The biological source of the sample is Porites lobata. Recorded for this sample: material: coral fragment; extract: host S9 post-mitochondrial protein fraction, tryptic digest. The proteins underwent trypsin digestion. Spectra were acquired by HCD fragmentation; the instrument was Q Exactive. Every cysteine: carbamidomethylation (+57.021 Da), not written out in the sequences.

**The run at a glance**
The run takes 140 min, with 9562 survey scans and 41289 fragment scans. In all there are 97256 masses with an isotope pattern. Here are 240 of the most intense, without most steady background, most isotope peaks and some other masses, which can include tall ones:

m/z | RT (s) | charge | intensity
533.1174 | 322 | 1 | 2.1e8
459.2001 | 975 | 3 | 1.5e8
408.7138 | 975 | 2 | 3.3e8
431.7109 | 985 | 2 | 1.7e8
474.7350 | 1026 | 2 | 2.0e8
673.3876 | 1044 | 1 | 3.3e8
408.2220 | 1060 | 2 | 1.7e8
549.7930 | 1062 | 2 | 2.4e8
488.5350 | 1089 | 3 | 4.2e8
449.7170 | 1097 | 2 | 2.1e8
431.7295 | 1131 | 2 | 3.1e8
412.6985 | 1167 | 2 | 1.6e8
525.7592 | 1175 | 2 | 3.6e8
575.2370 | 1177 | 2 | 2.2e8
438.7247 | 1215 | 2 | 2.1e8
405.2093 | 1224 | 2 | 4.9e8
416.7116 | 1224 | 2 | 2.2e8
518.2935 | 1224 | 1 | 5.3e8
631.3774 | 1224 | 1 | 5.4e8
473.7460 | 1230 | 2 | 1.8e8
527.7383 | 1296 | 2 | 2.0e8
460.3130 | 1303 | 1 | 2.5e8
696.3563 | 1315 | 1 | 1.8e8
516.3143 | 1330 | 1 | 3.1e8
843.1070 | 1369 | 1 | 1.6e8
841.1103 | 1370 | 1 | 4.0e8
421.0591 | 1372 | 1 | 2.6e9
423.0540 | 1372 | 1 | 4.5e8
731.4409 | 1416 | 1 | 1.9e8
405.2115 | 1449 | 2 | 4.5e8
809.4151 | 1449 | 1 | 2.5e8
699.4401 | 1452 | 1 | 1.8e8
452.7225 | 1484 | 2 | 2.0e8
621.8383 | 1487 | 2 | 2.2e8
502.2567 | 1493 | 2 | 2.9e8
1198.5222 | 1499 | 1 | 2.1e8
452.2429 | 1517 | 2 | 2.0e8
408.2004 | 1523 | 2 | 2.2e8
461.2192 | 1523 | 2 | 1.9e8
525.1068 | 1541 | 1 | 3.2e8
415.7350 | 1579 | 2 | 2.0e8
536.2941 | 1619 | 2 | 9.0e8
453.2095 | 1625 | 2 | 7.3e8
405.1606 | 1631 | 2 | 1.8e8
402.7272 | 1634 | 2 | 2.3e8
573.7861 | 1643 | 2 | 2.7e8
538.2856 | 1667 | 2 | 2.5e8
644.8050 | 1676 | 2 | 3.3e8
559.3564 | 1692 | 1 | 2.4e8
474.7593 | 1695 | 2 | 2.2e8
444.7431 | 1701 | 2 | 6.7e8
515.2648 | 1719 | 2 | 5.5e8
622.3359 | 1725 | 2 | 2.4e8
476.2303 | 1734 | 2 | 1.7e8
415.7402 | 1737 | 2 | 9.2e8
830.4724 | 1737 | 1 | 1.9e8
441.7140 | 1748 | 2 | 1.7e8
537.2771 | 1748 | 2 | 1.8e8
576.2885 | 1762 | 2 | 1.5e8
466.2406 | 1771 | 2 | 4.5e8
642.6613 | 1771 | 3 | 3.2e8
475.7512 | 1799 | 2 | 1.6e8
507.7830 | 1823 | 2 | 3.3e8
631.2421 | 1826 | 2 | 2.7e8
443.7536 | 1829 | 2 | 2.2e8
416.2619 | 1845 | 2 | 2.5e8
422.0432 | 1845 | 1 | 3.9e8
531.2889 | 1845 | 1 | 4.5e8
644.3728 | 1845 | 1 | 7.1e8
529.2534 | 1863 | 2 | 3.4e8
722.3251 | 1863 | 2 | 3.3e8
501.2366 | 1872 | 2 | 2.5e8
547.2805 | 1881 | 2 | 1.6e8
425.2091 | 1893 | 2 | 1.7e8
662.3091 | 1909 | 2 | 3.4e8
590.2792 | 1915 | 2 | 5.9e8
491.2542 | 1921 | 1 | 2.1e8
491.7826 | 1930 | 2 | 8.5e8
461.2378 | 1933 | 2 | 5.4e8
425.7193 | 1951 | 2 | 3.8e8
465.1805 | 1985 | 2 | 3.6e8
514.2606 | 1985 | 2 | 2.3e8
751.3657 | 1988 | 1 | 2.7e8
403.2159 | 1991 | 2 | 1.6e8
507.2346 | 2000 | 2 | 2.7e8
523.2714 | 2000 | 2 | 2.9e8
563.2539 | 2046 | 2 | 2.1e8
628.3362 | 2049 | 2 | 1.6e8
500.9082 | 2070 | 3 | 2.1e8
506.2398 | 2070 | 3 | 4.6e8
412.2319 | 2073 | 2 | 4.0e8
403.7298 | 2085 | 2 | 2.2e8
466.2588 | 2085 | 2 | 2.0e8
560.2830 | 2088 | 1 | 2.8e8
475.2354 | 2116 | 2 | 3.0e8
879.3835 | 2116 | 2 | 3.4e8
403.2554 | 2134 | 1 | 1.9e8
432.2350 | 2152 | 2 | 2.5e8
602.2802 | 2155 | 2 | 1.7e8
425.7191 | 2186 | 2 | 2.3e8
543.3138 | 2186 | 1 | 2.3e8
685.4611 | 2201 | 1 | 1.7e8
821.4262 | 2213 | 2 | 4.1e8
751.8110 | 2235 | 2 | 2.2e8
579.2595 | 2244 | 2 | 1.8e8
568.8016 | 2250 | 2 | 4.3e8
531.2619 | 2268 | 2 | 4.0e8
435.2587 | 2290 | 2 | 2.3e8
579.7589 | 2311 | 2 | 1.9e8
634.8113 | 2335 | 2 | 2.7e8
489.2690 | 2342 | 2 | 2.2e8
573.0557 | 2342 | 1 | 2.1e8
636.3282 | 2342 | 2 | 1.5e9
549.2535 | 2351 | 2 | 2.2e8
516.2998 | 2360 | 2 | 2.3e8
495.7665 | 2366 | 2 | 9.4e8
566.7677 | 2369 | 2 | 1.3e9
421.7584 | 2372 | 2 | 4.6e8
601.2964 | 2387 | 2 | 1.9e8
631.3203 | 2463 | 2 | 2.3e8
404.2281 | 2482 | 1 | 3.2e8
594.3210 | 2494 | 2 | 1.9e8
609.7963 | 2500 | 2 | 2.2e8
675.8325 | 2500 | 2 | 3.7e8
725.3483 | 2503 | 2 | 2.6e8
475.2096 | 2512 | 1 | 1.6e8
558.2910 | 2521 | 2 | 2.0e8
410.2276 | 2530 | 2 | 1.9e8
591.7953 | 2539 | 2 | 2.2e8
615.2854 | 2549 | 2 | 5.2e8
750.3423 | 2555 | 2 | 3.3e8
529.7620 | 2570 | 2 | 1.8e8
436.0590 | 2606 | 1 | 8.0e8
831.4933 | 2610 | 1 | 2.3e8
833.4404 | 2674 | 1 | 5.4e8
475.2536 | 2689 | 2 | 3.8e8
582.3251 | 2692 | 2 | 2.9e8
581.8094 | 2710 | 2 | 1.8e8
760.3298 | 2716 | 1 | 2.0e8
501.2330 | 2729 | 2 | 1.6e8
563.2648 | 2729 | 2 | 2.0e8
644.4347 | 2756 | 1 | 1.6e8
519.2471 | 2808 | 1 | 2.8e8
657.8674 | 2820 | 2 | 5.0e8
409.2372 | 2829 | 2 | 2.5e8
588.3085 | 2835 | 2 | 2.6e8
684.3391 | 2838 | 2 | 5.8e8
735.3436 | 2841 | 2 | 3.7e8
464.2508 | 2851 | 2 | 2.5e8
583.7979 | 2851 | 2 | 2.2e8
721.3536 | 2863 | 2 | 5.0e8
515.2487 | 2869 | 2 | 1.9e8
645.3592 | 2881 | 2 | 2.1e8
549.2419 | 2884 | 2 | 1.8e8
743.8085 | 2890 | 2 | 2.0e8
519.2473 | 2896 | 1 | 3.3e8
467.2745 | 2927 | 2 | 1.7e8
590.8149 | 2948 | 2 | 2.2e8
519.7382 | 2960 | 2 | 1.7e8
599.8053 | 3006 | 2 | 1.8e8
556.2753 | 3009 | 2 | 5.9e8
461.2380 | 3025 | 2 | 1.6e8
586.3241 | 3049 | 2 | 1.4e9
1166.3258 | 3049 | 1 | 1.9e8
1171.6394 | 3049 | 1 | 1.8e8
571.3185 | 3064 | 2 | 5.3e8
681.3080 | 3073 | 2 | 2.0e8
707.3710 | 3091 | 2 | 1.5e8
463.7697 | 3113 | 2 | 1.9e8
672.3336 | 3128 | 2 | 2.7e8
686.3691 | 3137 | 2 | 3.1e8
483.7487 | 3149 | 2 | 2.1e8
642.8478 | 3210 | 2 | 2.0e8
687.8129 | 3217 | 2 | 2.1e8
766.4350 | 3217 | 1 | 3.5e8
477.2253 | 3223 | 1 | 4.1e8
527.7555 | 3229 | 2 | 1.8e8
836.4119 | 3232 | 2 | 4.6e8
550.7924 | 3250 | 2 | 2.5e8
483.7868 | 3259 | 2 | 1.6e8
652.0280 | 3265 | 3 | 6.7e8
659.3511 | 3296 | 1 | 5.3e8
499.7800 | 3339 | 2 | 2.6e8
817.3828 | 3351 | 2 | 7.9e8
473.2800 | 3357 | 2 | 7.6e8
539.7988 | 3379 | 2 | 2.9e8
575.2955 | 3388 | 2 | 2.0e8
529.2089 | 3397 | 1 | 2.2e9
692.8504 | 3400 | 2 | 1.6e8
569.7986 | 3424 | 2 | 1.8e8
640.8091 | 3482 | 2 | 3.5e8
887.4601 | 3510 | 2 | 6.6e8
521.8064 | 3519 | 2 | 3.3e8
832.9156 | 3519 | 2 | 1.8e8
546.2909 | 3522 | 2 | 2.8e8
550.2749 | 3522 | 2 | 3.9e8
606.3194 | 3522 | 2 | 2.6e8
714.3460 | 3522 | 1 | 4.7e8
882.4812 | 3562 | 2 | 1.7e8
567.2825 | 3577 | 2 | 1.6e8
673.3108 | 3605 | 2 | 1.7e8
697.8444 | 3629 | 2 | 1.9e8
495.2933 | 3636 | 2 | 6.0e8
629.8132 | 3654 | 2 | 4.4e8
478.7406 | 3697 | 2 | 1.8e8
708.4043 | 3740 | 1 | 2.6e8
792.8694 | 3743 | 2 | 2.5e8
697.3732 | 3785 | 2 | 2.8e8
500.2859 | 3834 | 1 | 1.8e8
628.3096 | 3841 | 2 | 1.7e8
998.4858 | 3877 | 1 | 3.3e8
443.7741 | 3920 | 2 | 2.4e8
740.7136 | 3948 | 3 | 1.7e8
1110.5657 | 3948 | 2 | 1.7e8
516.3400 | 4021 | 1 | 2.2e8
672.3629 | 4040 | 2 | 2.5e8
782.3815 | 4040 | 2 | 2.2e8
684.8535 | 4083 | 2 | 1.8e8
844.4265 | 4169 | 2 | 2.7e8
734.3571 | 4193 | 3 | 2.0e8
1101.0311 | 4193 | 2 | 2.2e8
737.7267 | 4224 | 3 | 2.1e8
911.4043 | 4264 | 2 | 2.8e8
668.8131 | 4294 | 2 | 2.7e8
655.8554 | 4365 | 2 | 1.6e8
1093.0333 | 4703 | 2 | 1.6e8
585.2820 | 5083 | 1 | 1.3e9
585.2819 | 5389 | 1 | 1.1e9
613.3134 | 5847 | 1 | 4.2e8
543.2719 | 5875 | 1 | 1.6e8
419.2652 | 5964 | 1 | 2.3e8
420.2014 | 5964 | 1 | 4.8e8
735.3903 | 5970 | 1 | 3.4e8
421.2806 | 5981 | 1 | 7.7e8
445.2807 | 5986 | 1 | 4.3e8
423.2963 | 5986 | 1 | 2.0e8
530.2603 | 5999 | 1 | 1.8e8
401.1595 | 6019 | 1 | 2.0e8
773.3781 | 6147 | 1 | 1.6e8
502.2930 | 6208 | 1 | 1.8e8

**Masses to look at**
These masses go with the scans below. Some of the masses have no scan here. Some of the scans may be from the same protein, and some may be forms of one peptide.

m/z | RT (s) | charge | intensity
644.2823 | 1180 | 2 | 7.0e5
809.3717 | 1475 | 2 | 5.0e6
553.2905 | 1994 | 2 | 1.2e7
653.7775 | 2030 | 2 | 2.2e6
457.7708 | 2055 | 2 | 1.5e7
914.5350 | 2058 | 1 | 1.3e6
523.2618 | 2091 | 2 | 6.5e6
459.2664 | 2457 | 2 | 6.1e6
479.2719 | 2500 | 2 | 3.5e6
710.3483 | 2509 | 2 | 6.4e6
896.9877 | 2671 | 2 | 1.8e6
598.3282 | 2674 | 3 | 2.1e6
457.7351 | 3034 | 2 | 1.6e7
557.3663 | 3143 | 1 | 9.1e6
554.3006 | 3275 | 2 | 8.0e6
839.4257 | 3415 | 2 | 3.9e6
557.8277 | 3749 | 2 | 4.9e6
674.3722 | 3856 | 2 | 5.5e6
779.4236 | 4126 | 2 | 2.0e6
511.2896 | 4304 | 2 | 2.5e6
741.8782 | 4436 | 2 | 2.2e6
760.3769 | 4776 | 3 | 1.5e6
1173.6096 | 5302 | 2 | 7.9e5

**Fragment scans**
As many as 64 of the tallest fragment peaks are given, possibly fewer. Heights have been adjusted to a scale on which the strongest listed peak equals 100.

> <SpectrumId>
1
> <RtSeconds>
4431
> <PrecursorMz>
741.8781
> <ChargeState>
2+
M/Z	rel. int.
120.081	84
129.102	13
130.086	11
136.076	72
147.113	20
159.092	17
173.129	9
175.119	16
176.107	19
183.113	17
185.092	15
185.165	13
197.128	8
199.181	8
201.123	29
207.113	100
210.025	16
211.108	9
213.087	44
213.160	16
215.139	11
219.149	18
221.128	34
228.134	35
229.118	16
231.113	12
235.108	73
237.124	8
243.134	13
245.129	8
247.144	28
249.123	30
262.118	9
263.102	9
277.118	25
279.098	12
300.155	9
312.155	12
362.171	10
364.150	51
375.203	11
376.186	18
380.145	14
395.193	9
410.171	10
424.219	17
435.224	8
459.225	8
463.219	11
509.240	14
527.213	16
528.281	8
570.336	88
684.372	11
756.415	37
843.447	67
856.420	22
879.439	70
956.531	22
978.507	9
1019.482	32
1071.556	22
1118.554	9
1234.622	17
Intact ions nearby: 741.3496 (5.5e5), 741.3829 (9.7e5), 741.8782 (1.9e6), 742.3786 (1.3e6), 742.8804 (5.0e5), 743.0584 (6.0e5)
Putative peptide: FTYDLSWPANIR
Confidence in the match: fairly high, 90%
Interpreted peaks: 120.08: imm(F), 136.08: imm(Y), 159.09: imm(W), 175.12: y1, 221.13: a2, 231.11: b2-18, 249.12: b2, 380.15: int(TYD), 527.21: b4, 570.34: y5, 756.42: y6, 843.45: y7, 956.53: y8, 1071.56: y9, 1234.62: y10

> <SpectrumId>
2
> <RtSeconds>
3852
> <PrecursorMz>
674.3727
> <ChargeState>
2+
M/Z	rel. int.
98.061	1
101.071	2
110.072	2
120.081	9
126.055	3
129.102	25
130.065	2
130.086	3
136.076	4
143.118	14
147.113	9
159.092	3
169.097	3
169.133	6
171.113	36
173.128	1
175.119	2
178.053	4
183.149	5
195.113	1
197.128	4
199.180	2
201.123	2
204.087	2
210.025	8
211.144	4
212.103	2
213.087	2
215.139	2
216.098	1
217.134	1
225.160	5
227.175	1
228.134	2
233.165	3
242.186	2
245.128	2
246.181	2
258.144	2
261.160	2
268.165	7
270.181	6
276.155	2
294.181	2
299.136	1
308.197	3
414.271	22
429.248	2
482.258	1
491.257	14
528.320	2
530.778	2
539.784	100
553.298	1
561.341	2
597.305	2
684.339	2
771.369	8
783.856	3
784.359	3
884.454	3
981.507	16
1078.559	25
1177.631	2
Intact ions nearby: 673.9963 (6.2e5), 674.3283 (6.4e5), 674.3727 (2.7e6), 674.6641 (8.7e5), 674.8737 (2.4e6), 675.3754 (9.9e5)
Putative peptide: AVVPPISMASTFK
Confidence in the match: high, 99%
Interpreted peaks: 120.08: imm(F), 129.10: y1-18, 130.09: y1-17, 143.12: a2, 147.11: y1, 169.13: int(VP-28), 171.11: b2, 173.13: int(IS-28), 183.15: int(PI-28), 195.11: int(PP), 197.13: int(VP), 201.12: int(IS), 211.14: int(PI), 242.19: a3, 270.18: b3, 294.18: y2, 308.20: int(PPI), 482.26: y4, 491.26: y9^2, 530.78: y10-18^2, 539.78: y10^2, 553.30: y5, 597.31: int(PPISMA), 684.34: y6, 771.37: y7, 884.45: y8, 981.51: y9, 1078.56: y10, 1177.63: y11

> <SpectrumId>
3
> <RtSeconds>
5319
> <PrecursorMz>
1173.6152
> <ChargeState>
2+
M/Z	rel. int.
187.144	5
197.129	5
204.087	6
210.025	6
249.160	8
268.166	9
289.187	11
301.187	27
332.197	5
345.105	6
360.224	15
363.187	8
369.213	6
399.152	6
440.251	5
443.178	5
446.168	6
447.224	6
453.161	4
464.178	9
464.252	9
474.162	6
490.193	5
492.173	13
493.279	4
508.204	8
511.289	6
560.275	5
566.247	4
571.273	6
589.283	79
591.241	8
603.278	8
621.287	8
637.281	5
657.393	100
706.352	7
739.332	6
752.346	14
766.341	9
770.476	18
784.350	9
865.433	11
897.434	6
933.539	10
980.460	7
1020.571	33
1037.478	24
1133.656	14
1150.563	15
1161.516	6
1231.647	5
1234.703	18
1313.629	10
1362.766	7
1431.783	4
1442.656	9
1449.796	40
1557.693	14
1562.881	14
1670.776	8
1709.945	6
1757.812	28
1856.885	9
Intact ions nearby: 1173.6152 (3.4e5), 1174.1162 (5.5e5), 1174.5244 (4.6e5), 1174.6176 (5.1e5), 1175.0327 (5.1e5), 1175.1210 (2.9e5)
Putative peptide: LYSSDAFISQTISYIPSLAAAK
Confidence in the match: medium, 75%
Interpreted peaks: 249.16: a2, 289.19: y3, 332.20: int(AFI), 360.22: y4, 369.21: int(PSLA), 440.25: int(PSLAA), 447.22: int(DAFI), 453.16: int(YSSD), 511.29: int(PSLAAA), 566.25: b5, 637.28: b6, 657.39: y7, 766.34: b7-18, 770.48: y8, 784.35: b7, 897.43: b8, 933.54: y9, 1020.57: y10, 1133.66: y11, 1234.70: y12, 1362.77: y13, 1431.78: y14-18, 1449.80: y14, 1562.88: y15, 1709.95: y16, 1856.89: b17-17

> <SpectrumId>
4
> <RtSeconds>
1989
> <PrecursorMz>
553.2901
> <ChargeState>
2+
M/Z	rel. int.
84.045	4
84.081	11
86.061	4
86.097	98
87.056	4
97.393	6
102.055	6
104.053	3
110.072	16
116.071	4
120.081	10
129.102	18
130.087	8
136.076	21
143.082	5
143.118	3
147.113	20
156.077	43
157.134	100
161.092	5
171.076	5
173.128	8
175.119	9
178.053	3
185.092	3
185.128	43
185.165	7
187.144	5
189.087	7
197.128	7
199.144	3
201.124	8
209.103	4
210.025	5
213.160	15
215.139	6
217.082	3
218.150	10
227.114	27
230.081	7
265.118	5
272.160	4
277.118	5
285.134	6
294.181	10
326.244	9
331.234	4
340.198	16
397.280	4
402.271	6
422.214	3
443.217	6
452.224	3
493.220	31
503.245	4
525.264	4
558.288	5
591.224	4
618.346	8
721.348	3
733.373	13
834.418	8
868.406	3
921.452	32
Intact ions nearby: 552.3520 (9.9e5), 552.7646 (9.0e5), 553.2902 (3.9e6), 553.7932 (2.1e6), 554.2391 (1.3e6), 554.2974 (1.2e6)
Putative peptide: ALSTDTDAIAK
Confidence in the match: high, 99%
Interpreted peaks: 84.08: imm(K-17), 86.10: imm(L/I), 129.10: y1-18, 130.09: y1-17, 147.11: y1, 157.13: a2, 161.09: int(ST-28), 171.08: int(ST-18), 185.13: b2, 189.09: int(ST), 201.12: y2-17, 217.08: int(TD), 218.15: y2, 272.16: b3, 331.23: y3, 402.27: y4, 452.22: y9-18^2, 618.35: y6, 733.37: y7, 834.42: y8, 921.45: y9

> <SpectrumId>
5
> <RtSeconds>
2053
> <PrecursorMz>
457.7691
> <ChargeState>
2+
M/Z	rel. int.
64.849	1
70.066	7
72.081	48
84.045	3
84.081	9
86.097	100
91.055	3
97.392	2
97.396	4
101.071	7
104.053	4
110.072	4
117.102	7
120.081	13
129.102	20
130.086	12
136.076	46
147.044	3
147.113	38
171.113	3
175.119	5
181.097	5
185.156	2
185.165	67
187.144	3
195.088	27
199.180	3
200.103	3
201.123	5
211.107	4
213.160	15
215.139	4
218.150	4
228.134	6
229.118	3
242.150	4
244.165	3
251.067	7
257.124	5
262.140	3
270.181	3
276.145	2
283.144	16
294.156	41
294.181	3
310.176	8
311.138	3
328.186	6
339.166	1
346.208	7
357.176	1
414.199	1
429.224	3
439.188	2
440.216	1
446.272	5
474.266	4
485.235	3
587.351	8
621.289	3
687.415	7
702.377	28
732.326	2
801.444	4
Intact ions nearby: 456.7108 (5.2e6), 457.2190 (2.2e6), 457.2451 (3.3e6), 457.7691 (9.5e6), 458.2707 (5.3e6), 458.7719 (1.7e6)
Putative peptide: LVDIQGAAK
Confidence in the match: high, 99%
Interpreted peaks: 72.08: imm(V), 84.05: imm(Q-17), 84.08: imm(K-17), 86.10: imm(L/I), 101.07: imm(Q), 129.10: y1-18, 130.09: y1-17, 147.11: y1, 185.17: a2, 200.10: int(GAA), 201.12: y2-17, 213.16: b2, 218.15: y2, 229.12: int(DI), 242.15: int(IQ), 257.12: int(QGA), 294.18: y6^2, 310.18: b3-18, 328.19: b3, 346.21: y4, 357.18: int(DIQ), 414.20: int(DIQG), 474.27: y5, 587.35: y6, 702.38: y7, 801.44: y8

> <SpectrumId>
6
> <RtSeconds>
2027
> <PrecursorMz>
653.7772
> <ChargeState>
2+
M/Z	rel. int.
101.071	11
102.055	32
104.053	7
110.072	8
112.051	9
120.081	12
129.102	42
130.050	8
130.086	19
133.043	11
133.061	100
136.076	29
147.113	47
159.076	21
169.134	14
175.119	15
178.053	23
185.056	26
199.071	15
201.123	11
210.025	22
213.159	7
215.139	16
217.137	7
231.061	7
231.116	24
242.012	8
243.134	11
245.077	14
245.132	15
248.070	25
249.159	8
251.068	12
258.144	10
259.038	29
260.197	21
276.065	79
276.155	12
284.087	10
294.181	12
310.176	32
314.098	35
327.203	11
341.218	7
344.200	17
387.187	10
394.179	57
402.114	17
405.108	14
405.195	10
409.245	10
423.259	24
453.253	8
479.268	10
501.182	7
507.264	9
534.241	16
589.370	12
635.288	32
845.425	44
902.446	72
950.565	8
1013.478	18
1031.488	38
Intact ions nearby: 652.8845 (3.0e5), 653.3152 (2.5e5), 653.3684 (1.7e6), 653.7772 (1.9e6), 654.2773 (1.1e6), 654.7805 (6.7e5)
Putative peptide: DCEGPLTEEEK
Confidence in the match: high, 99%
Interpreted peaks: 102.06: imm(E), 129.10: y1-18, 130.09: y1-17, 133.04: imm(C(cam)), 147.11: y1, 248.07: a2, 258.14: y2-18, 276.07: b2, 276.16: y2, 387.19: y3-18, 405.11: b3, 405.20: y3, 534.24: y4, 635.29: y5, 845.43: y7, 902.45: y8, 1013.48: y9-18, 1031.49: y9

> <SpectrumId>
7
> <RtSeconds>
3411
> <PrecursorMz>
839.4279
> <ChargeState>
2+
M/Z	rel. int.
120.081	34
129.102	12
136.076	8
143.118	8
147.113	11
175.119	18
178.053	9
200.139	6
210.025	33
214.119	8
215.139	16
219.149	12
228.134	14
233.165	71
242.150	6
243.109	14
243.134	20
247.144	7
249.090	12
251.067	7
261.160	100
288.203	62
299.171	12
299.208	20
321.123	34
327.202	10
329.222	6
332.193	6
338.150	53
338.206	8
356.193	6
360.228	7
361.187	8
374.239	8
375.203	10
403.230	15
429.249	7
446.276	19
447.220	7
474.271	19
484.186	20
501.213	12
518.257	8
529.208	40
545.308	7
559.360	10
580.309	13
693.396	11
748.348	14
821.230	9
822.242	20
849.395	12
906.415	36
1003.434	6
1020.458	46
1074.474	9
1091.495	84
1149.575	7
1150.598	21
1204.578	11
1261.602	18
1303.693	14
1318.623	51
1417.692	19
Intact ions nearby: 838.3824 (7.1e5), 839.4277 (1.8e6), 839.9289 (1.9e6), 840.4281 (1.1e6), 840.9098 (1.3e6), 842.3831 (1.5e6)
Putative peptide: IFVGGIANGTTEDDLR
Confidence in the match: high, 99%
Interpreted peaks: 120.08: imm(F), 175.12: y1, 214.12: int(VGG), 219.15: int(FV-28), 228.13: int(GGI), 233.17: a2, 242.15: int(GIA), 243.11: int(ANG), 247.14: int(FV), 261.16: b2, 288.20: y2, 299.17: int(IAN), 327.20: int(VGGI), 356.19: int(GIAN), 360.23: b3, 361.19: int(FVGG), 403.23: y3, 446.28: a5, 474.27: b5, 518.26: y4, 748.35: y6, 849.40: y7, 906.42: y8, 1003.43: y9-17, 1020.46: y9, 1074.47: y10-17, 1091.50: y10, 1204.58: y11, 1261.60: y12, 1318.62: y13, 1417.69: y14

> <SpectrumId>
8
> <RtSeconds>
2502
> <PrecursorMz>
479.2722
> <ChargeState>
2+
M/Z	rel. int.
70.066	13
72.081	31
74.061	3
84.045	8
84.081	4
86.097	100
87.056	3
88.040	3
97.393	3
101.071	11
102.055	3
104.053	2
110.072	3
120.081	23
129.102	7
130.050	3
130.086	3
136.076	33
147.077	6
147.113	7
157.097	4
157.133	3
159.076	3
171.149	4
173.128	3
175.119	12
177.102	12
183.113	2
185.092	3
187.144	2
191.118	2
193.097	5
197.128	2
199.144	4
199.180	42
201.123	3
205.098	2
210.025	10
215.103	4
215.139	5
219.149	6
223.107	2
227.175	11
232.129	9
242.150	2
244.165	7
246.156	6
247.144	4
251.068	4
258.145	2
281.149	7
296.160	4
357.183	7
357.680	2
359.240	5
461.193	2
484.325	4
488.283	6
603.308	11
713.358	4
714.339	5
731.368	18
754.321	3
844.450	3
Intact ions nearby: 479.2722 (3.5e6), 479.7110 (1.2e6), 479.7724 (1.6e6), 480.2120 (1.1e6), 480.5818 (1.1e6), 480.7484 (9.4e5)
Putative peptide: LLQDELAR
Confidence in the match: high, 98%
Interpreted peaks: 84.05: imm(E-18), 86.10: imm(L/I), 88.04: imm(D), 101.07: imm(Q), 102.06: imm(E), 175.12: y1, 199.18: a2, 227.18: b2, 242.15: int(LQ), 246.16: y2, 357.18: y6-18^2, 359.24: y3, 488.28: y4, 603.31: y5, 713.36: y6-18, 714.34: y6-17, 731.37: y6, 844.45: y7

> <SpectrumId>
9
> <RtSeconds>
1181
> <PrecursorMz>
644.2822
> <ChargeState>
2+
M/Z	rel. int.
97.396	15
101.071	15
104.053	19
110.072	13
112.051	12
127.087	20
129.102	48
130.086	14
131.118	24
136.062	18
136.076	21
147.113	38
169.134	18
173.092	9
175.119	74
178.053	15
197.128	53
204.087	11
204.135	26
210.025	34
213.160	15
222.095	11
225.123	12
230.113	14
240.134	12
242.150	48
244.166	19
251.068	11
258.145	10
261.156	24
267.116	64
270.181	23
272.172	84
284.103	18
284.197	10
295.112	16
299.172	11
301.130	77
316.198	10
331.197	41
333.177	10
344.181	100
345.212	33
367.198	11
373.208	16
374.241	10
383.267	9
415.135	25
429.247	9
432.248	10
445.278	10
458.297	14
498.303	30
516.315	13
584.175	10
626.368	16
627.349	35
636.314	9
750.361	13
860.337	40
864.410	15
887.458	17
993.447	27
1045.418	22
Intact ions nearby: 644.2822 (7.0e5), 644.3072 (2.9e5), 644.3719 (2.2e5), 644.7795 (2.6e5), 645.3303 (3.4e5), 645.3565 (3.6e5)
Putative peptide: MYENSQTEGTK
Confidence in the match: medium, 70%
Interpreted peaks: 101.07: imm(Q), 104.05: imm(M), 129.10: y1-18, 130.09: y1-17, 136.08: imm(Y), 147.11: y1, 267.12: a2, 295.11: b2, 750.36: y7, 864.41: y8, 993.45: y9

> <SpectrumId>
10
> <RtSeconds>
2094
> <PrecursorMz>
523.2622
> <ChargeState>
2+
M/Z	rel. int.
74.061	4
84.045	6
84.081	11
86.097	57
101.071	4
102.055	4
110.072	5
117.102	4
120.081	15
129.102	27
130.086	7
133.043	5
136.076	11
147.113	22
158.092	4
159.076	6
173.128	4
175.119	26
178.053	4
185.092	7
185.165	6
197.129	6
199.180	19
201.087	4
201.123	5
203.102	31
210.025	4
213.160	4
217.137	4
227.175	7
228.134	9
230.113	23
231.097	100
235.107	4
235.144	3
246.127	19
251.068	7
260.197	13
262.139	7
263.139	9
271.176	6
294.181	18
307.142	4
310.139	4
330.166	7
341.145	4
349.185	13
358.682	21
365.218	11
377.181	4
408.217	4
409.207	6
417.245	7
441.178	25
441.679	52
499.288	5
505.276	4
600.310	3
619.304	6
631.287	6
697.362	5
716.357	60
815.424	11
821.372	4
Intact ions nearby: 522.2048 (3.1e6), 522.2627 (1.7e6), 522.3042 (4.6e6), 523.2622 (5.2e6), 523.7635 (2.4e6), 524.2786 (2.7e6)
Putative peptide: TEVPSDLER
Confidence in the match: high, 98%
Interpreted peaks: 74.06: a1, 84.05: imm(E-18), 86.10: imm(L/I), 102.06: imm(E), 158.09: y1-17, 175.12: y1, 185.09: int(PS), 197.13: int(VP), 203.10: a2, 231.10: b2, 330.17: b3, 358.68: y6^2, 408.22: y7^2, 409.21: b4-18, 417.25: y3, 619.30: y5, 716.36: y6, 815.42: y7

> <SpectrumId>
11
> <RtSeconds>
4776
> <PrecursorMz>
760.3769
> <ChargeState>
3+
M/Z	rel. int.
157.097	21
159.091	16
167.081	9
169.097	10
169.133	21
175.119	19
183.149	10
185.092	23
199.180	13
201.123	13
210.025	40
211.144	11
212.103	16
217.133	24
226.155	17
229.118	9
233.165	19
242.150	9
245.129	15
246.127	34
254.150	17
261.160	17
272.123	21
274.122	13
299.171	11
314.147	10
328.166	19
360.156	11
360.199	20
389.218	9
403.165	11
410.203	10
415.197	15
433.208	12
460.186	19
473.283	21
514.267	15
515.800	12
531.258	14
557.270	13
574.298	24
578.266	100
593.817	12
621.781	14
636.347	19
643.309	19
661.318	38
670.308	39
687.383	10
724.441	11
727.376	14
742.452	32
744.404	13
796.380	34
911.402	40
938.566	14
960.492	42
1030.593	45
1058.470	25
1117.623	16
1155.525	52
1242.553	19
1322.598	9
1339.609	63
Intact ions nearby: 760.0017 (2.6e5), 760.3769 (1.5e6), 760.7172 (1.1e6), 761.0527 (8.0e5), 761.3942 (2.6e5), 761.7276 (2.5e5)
Putative peptide: FLQNAIGPVPSPFDCYLANR
Confidence in the match: fairly high, 90%
Interpreted peaks: 157.10: int(PS-28), 167.08: int(PS-18), 175.12: y1, 185.09: int(PS), 217.13: int(PF-28), 233.17: a2, 242.15: int(LQ), 245.13: int(PF), 254.15: int(GPV), 261.16: b2, 299.17: int(NAI), 314.15: int(QNA), 360.16: int(PFD), 360.20: y3, 389.22: b3, 473.28: y4, 557.27: b5-17, 574.30: b5, 578.27: y9^2, 621.78: y10^2, 636.35: y5, 670.31: y11^2, 687.38: b6, 727.38: b7-17, 744.40: b7, 796.38: y6, 911.40: y7, 1058.47: y8, 1155.53: y9, 1242.55: y10, 1339.61: y11

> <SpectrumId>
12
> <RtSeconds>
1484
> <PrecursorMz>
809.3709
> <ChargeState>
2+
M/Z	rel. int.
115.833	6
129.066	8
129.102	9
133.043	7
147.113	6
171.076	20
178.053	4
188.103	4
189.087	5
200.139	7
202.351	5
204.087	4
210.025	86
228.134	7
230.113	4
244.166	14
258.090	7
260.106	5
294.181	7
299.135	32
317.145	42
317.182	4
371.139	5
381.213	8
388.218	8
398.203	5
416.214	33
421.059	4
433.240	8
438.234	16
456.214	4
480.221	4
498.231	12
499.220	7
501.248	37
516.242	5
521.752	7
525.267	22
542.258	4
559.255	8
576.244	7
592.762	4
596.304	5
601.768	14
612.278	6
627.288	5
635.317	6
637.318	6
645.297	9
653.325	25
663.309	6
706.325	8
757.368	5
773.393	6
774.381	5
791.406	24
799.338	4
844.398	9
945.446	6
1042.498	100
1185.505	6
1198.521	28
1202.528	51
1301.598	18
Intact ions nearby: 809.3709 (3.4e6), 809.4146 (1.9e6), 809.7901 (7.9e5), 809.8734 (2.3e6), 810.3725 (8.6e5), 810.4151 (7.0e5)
Putative peptide: STQVCPTSQQPCPK
Confidence in the match: high, 99%
Interpreted peaks: 129.10: y1-18, 133.04: imm(C(cam)), 147.11: y1, 171.08: b2-18, 189.09: b2, 200.14: int(QV-28), 228.13: int(QV), 230.11: int(TQ), 244.17: y2, 258.09: int(CP), 260.11: int(VC), 299.14: b3-18, 317.15: b3, 388.22: a4, 398.20: b4-18, 416.21: b4, 501.25: y4, 521.75: y9^2, 542.26: int(PTSQQ), 576.24: b5, 592.76: y10-18^2, 601.77: y10^2, 612.28: y5-17, 706.33: y12-18^2, 757.37: y6, 844.40: y7, 945.45: y8, 1042.50: y9, 1185.51: y10-17, 1202.53: y10, 1301.60: y11

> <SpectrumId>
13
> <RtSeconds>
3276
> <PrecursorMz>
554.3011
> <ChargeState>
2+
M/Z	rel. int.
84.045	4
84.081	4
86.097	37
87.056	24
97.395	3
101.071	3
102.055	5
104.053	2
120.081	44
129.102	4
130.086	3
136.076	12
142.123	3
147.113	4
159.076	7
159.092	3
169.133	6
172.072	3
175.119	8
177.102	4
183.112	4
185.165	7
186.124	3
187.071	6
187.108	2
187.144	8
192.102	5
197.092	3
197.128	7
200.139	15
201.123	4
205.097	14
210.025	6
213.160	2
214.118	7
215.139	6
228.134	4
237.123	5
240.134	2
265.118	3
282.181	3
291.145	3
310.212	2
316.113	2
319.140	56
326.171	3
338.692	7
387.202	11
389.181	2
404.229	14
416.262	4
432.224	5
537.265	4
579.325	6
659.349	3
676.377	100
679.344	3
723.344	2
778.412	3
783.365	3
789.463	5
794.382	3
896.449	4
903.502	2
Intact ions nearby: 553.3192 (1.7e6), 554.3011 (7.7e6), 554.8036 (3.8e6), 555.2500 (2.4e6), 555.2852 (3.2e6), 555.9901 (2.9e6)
Putative peptide: FGNIPYGAIR
Confidence in the match: high, 99%
Interpreted peaks: 86.10: imm(L/I), 87.06: imm(N), 120.08: imm(F), 136.08: imm(Y), 172.07: int(GN), 175.12: y1, 177.10: a2, 200.14: int(NI-28), 205.10: b2, 228.13: int(NI), 291.15: a3, 319.14: b3, 338.69: y6^2, 389.18: int(PYGA), 404.23: a4, 416.26: y4, 432.22: b4, 579.33: y5, 659.35: y6-17, 676.38: y6, 789.46: y7, 903.50: y8

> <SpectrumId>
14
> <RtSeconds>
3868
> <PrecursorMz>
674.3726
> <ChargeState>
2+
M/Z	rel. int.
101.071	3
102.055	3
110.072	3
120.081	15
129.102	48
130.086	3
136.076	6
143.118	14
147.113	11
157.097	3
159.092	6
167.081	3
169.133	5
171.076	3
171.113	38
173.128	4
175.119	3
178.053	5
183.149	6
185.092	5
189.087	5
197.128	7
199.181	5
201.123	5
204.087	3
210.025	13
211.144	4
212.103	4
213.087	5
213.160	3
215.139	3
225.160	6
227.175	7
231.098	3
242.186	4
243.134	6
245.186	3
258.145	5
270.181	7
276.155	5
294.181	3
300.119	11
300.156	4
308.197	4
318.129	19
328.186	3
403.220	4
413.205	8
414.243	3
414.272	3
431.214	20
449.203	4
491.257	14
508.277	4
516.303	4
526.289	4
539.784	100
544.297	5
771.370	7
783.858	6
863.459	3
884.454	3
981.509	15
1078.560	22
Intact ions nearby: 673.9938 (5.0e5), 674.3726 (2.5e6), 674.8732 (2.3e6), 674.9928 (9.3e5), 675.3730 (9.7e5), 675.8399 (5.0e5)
The same precursor as scan 2 and at about the same time. Recurring here: that scan's y1, y2, y7, y8, y9, y9^2, y10 and y10^2.
Putative peptide: AVVPPISMASTFK
Confidence in the match: high, 99%
Interpreted peaks: 120.08: imm(F), 129.10: y1-18, 130.09: y1-17, 143.12: a2, 147.11: y1, 169.13: int(VP-28), 171.08: int(ST-18), 171.11: b2, 173.13: int(IS-28), 183.15: int(PI-28), 189.09: int(ST), 197.13: int(VP), 201.12: int(IS), 211.14: int(PI), 242.19: a3, 270.18: b3, 294.18: y2, 308.20: int(PPI), 491.26: y9^2, 539.78: y10^2, 771.37: y7, 884.45: y8, 981.51: y9, 1078.56: y10

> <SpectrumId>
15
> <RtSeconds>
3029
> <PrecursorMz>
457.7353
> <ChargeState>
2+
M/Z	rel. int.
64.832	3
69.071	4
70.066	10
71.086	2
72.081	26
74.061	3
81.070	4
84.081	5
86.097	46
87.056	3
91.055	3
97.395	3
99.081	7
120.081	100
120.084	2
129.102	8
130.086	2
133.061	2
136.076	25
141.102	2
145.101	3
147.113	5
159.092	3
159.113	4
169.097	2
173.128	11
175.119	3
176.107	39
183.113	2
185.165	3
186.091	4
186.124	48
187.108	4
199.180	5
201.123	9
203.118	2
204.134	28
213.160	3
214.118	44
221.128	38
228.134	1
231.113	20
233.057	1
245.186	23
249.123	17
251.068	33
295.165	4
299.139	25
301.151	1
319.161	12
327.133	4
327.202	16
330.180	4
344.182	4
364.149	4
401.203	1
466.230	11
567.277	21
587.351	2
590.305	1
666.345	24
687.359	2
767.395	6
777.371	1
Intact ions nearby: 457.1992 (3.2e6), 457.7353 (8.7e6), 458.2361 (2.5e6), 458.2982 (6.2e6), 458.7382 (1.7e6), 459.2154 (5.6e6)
Putative peptide: FTVTFDGK
Confidence in the match: high, 99%
Interpreted peaks: 72.08: imm(V), 74.06: imm(T), 84.08: imm(K-17), 120.08: imm(F), 129.10: y1-18, 130.09: y1-17, 147.11: y1, 173.13: int(TV-28), 183.11: int(TV-18), 186.12: y2-18, 187.11: y2-17, 201.12: int(TV), 204.13: y2, 221.13: a2, 231.11: b2-18, 249.12: b2, 301.15: y3-18, 319.16: y3, 330.18: b3-18, 364.15: int(TFD), 466.23: y4, 567.28: y5, 666.35: y6, 767.40: y7

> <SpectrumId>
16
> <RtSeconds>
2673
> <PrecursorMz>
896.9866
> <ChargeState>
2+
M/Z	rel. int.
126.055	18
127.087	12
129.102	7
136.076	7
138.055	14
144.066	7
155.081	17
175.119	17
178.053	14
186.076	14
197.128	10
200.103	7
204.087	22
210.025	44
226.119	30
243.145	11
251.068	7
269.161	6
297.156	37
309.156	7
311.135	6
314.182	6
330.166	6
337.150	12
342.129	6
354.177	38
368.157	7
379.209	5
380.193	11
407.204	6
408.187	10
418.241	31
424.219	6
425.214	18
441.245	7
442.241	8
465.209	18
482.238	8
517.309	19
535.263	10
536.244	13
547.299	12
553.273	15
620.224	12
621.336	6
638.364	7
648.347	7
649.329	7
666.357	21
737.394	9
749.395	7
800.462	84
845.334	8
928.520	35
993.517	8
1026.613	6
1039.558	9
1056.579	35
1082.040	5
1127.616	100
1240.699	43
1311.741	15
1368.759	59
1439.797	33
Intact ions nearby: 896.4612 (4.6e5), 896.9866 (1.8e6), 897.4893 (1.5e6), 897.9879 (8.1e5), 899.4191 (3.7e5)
Putative peptide: GPAQAGAIAQQPSVVGSVR
Confidence in the match: high, 99%
Interpreted peaks: 127.09: a2, 155.08: b2, 175.12: y1, 200.10: int(AQ), 226.12: b3, 297.16: int(PAQ), 337.15: b4-17, 354.18: b4, 407.20: b5-18, 408.19: b5-17, 418.24: y4, 425.21: b5, 441.25: int(IAQQ), 465.21: b6-17, 482.24: b6, 517.31: y5, 535.26: b7-18, 536.24: b7-17, 553.27: b7, 638.36: a8, 648.35: b8-18, 649.33: b8-17, 666.36: b8, 737.39: b9, 800.46: y8, 928.52: y9, 993.52: b11, 1039.56: y10-17, 1056.58: y10, 1127.62: y11, 1240.70: y12, 1311.74: y13, 1368.76: y14, 1439.80: y15

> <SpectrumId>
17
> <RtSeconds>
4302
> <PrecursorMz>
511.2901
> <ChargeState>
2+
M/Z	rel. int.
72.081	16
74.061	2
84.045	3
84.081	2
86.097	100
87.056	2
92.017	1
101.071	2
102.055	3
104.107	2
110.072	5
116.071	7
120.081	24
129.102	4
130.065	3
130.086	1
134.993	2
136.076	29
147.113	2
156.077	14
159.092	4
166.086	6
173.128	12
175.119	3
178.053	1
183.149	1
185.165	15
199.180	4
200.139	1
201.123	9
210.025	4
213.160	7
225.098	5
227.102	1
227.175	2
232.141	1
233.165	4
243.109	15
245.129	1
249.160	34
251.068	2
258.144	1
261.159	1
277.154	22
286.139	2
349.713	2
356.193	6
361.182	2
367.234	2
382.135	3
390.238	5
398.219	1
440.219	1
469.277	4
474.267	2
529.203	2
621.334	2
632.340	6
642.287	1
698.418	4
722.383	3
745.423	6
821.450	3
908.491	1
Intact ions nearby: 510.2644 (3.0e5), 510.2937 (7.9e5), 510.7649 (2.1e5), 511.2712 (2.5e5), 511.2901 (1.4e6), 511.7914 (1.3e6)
Putative peptide: not identified

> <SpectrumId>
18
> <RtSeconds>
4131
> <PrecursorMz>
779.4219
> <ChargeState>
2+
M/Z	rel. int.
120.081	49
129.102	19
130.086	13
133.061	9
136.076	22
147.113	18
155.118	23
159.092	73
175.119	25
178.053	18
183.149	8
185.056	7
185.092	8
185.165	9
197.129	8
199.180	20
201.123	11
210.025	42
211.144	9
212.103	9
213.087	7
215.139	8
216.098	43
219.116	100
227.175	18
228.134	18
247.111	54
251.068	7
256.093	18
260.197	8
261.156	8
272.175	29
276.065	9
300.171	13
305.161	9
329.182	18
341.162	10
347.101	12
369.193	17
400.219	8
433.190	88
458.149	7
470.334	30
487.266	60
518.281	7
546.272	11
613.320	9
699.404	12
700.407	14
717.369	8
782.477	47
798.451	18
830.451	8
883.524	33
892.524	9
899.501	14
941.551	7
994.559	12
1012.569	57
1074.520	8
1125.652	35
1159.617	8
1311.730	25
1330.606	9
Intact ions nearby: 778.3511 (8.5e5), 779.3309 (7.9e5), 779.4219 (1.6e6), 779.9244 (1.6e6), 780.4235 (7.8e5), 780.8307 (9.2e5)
Putative peptide: M[+15.9949]VWIETPTNPLLK
Confidence in the match: high, 99%
Interpreted peaks: 129.10: y1-18, 130.09: y1-17, 147.11: y1, 159.09: imm(W), 183.15: int(PL-28), 199.18: int(LL-28), 211.14: int(PL), 212.10: int(NP), 219.12: a2, 227.18: int(LL), 247.11: b2, 260.20: y2, 272.18: int(WI-28), 300.17: int(WI), 369.19: b3-64, 433.19: b3, 470.33: y4, 518.28: a4, 546.27: b4, 782.48: y7, 883.52: y8, 994.56: y9-18, 1012.57: y9, 1125.65: y10, 1311.73: y11
Another precursor seems to contribute: TNLAM[+15.9949]ITPTIPGWK, charge 2, m/z 779.92; its peaks: 216.10: b2, 329.18: b3, 400.22: b4, 487.27: y4, 798.45: y7, 899.50: y8, 1159.62: y10

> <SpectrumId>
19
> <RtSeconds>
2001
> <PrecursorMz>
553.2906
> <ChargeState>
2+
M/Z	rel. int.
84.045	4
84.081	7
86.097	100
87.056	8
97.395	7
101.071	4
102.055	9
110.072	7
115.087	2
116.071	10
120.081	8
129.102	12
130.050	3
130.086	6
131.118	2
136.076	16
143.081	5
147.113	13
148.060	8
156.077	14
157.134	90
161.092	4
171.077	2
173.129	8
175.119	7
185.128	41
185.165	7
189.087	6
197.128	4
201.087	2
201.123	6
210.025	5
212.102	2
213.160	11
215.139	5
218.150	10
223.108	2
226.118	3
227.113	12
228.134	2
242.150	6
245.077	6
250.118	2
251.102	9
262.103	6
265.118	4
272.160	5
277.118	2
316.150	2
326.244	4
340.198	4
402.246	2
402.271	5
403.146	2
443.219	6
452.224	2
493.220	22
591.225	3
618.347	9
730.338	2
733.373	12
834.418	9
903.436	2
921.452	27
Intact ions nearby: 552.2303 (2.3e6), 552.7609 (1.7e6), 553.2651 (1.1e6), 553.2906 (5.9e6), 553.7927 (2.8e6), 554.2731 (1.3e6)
Same precursor as scan 4 and at about the same time. Shared peaks include scan 4's b3, y1, y2, y4, y6, y7, y8 and y9.
Putative peptide: ALSTDTDAIAK
Confidence in the match: high, 99%
Interpreted peaks: 84.08: imm(K-17), 86.10: imm(L/I), 129.10: y1-18, 130.09: y1-17, 147.11: y1, 157.13: a2, 161.09: int(ST-28), 171.08: int(ST-18), 185.13: b2, 189.09: int(ST), 201.12: y2-17, 218.15: y2, 272.16: b3, 402.27: y4, 403.15: int(DTDA), 452.22: y9-18^2, 618.35: y6, 733.37: y7, 834.42: y8, 903.44: y9-18, 921.45: y9

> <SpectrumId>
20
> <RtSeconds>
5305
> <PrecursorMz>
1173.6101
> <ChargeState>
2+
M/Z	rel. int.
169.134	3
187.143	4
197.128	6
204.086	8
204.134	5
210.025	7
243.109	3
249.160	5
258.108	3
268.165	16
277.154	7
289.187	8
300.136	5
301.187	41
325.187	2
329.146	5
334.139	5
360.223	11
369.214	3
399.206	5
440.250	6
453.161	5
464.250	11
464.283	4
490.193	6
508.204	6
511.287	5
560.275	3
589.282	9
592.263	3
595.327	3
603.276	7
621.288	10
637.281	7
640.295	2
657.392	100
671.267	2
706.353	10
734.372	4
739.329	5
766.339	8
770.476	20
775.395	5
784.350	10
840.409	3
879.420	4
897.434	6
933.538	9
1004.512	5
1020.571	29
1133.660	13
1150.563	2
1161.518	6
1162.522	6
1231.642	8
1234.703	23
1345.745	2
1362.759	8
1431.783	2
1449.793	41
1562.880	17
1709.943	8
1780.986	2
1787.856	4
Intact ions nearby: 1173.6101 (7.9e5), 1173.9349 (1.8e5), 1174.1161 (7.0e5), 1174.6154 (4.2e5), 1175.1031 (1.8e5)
Putative peptide: LYSSDAFISQTISYIPSLAAAK
Confidence in the match: medium, 75%
Interpreted peaks: 249.16: a2, 277.15: b2, 289.19: y3, 334.14: int(DAF), 360.22: y4, 369.21: int(PSLA), 440.25: int(PSLAA), 453.16: int(YSSD), 511.29: int(PSLAAA), 637.28: b6, 657.39: y7, 766.34: b7-18, 770.48: y8, 784.35: b7, 879.42: b8-18, 897.43: b8, 933.54: y9, 1020.57: y10, 1133.66: y11, 1234.70: y12, 1345.75: y13-17, 1362.76: y13, 1431.78: y14-18, 1449.79: y14, 1562.88: y15, 1709.94: y16, 1780.99: y17

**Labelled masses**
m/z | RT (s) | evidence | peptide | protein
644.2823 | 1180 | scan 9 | MYENSQTEGTK (uncertain) | RRM domain-containing protein (A0ABN8P8H5), if the peptide is right
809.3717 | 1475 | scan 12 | STQVCPTSQQPCPK | NodB homology domain-containing protein (A0ABN8PUQ9)
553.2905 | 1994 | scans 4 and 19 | ALSTDTDAIAK | Uncharacterized protein (A0ABN8QCX6)
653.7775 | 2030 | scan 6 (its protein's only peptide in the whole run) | DCEGPLTEEEK | Hemicentin-1 (A0ABN8N2Y2) (rests on one peptide)
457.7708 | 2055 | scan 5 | LVDIQGAAK | cystathionine gamma-lyase (A0ABN8RFF9)
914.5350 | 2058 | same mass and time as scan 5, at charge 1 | LVDIQGAAK | cystathionine gamma-lyase (A0ABN8RFF9)
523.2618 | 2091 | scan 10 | TEVPSDLER | Uncharacterized protein (A0ABN8QCX6)
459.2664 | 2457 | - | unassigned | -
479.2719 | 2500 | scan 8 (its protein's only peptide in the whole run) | LLQDELAR | Calcyclin-binding protein (A0ABN8MW79) (rests on one peptide)
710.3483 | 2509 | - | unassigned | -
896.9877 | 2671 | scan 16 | GPAQAGAIAQQPSVVGSVR | RRM domain-containing protein (A0ABN8P8H5)
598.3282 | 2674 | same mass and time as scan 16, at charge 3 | GPAQAGAIAQQPSVVGSVR | RRM domain-containing protein (A0ABN8P8H5)
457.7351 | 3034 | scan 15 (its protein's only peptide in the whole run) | FTVTFDGK | DUF4773 domain-containing protein (A0ABN8Q141) (rests on one peptide)
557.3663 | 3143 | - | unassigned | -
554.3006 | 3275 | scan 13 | FGNIPYGAIR | NodB homology domain-containing protein (A0ABN8PUQ9)
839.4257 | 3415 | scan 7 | IFVGGIANGTTEDDLR | RRM domain-containing protein (A0ABN8P8H5)
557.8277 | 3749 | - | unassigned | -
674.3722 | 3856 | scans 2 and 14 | AVVPPISMASTFK | cystathionine gamma-lyase (A0ABN8RFF9)
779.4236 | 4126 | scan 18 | M[+15.9949]VWIETPTNPLLK | cystathionine gamma-lyase (A0ABN8RFF9)
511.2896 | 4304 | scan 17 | unassigned | -
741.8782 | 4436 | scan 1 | FTYDLSWPANIR | NodB homology domain-containing protein (A0ABN8PUQ9)
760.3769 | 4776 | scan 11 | FLQNAIGPVPSPFDCYLANR | cystathionine gamma-lyase (A0ABN8RFF9)
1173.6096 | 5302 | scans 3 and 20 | LYSSDAFISQTISYIPSLAAAK (uncertain) | -

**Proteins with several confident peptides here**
- Scans 1, 12 and 13: 3 peptides of NodB homology domain-containing protein (PLOB_00047712, A0ABN8PUQ9). These scans cover residues 151-160, 182-193 and 209-222 of its 387 residues.
- Scans 2, 5, 11, 14 and 18: 4 peptides of cystathionine gamma-lyase (PLOB_00017526, A0ABN8RFF9). These scans cover residues 61-73, 179-200 and 264-283 of its 424 residues.
- Scans 4, 10 and 19: 2 peptides of Uncharacterized protein (PLOB_00003763, A0ABN8QCX6). These scans cover residues 11-19 and 64-74 of its 308 residues.
- Scans 7 and 16: 2 peptides of RRM domain-containing protein (PLOB_00038329, A0ABN8P8H5). These scans cover residues 90-108 and 117-132 of its 428 residues. Scan 9 may belong here too.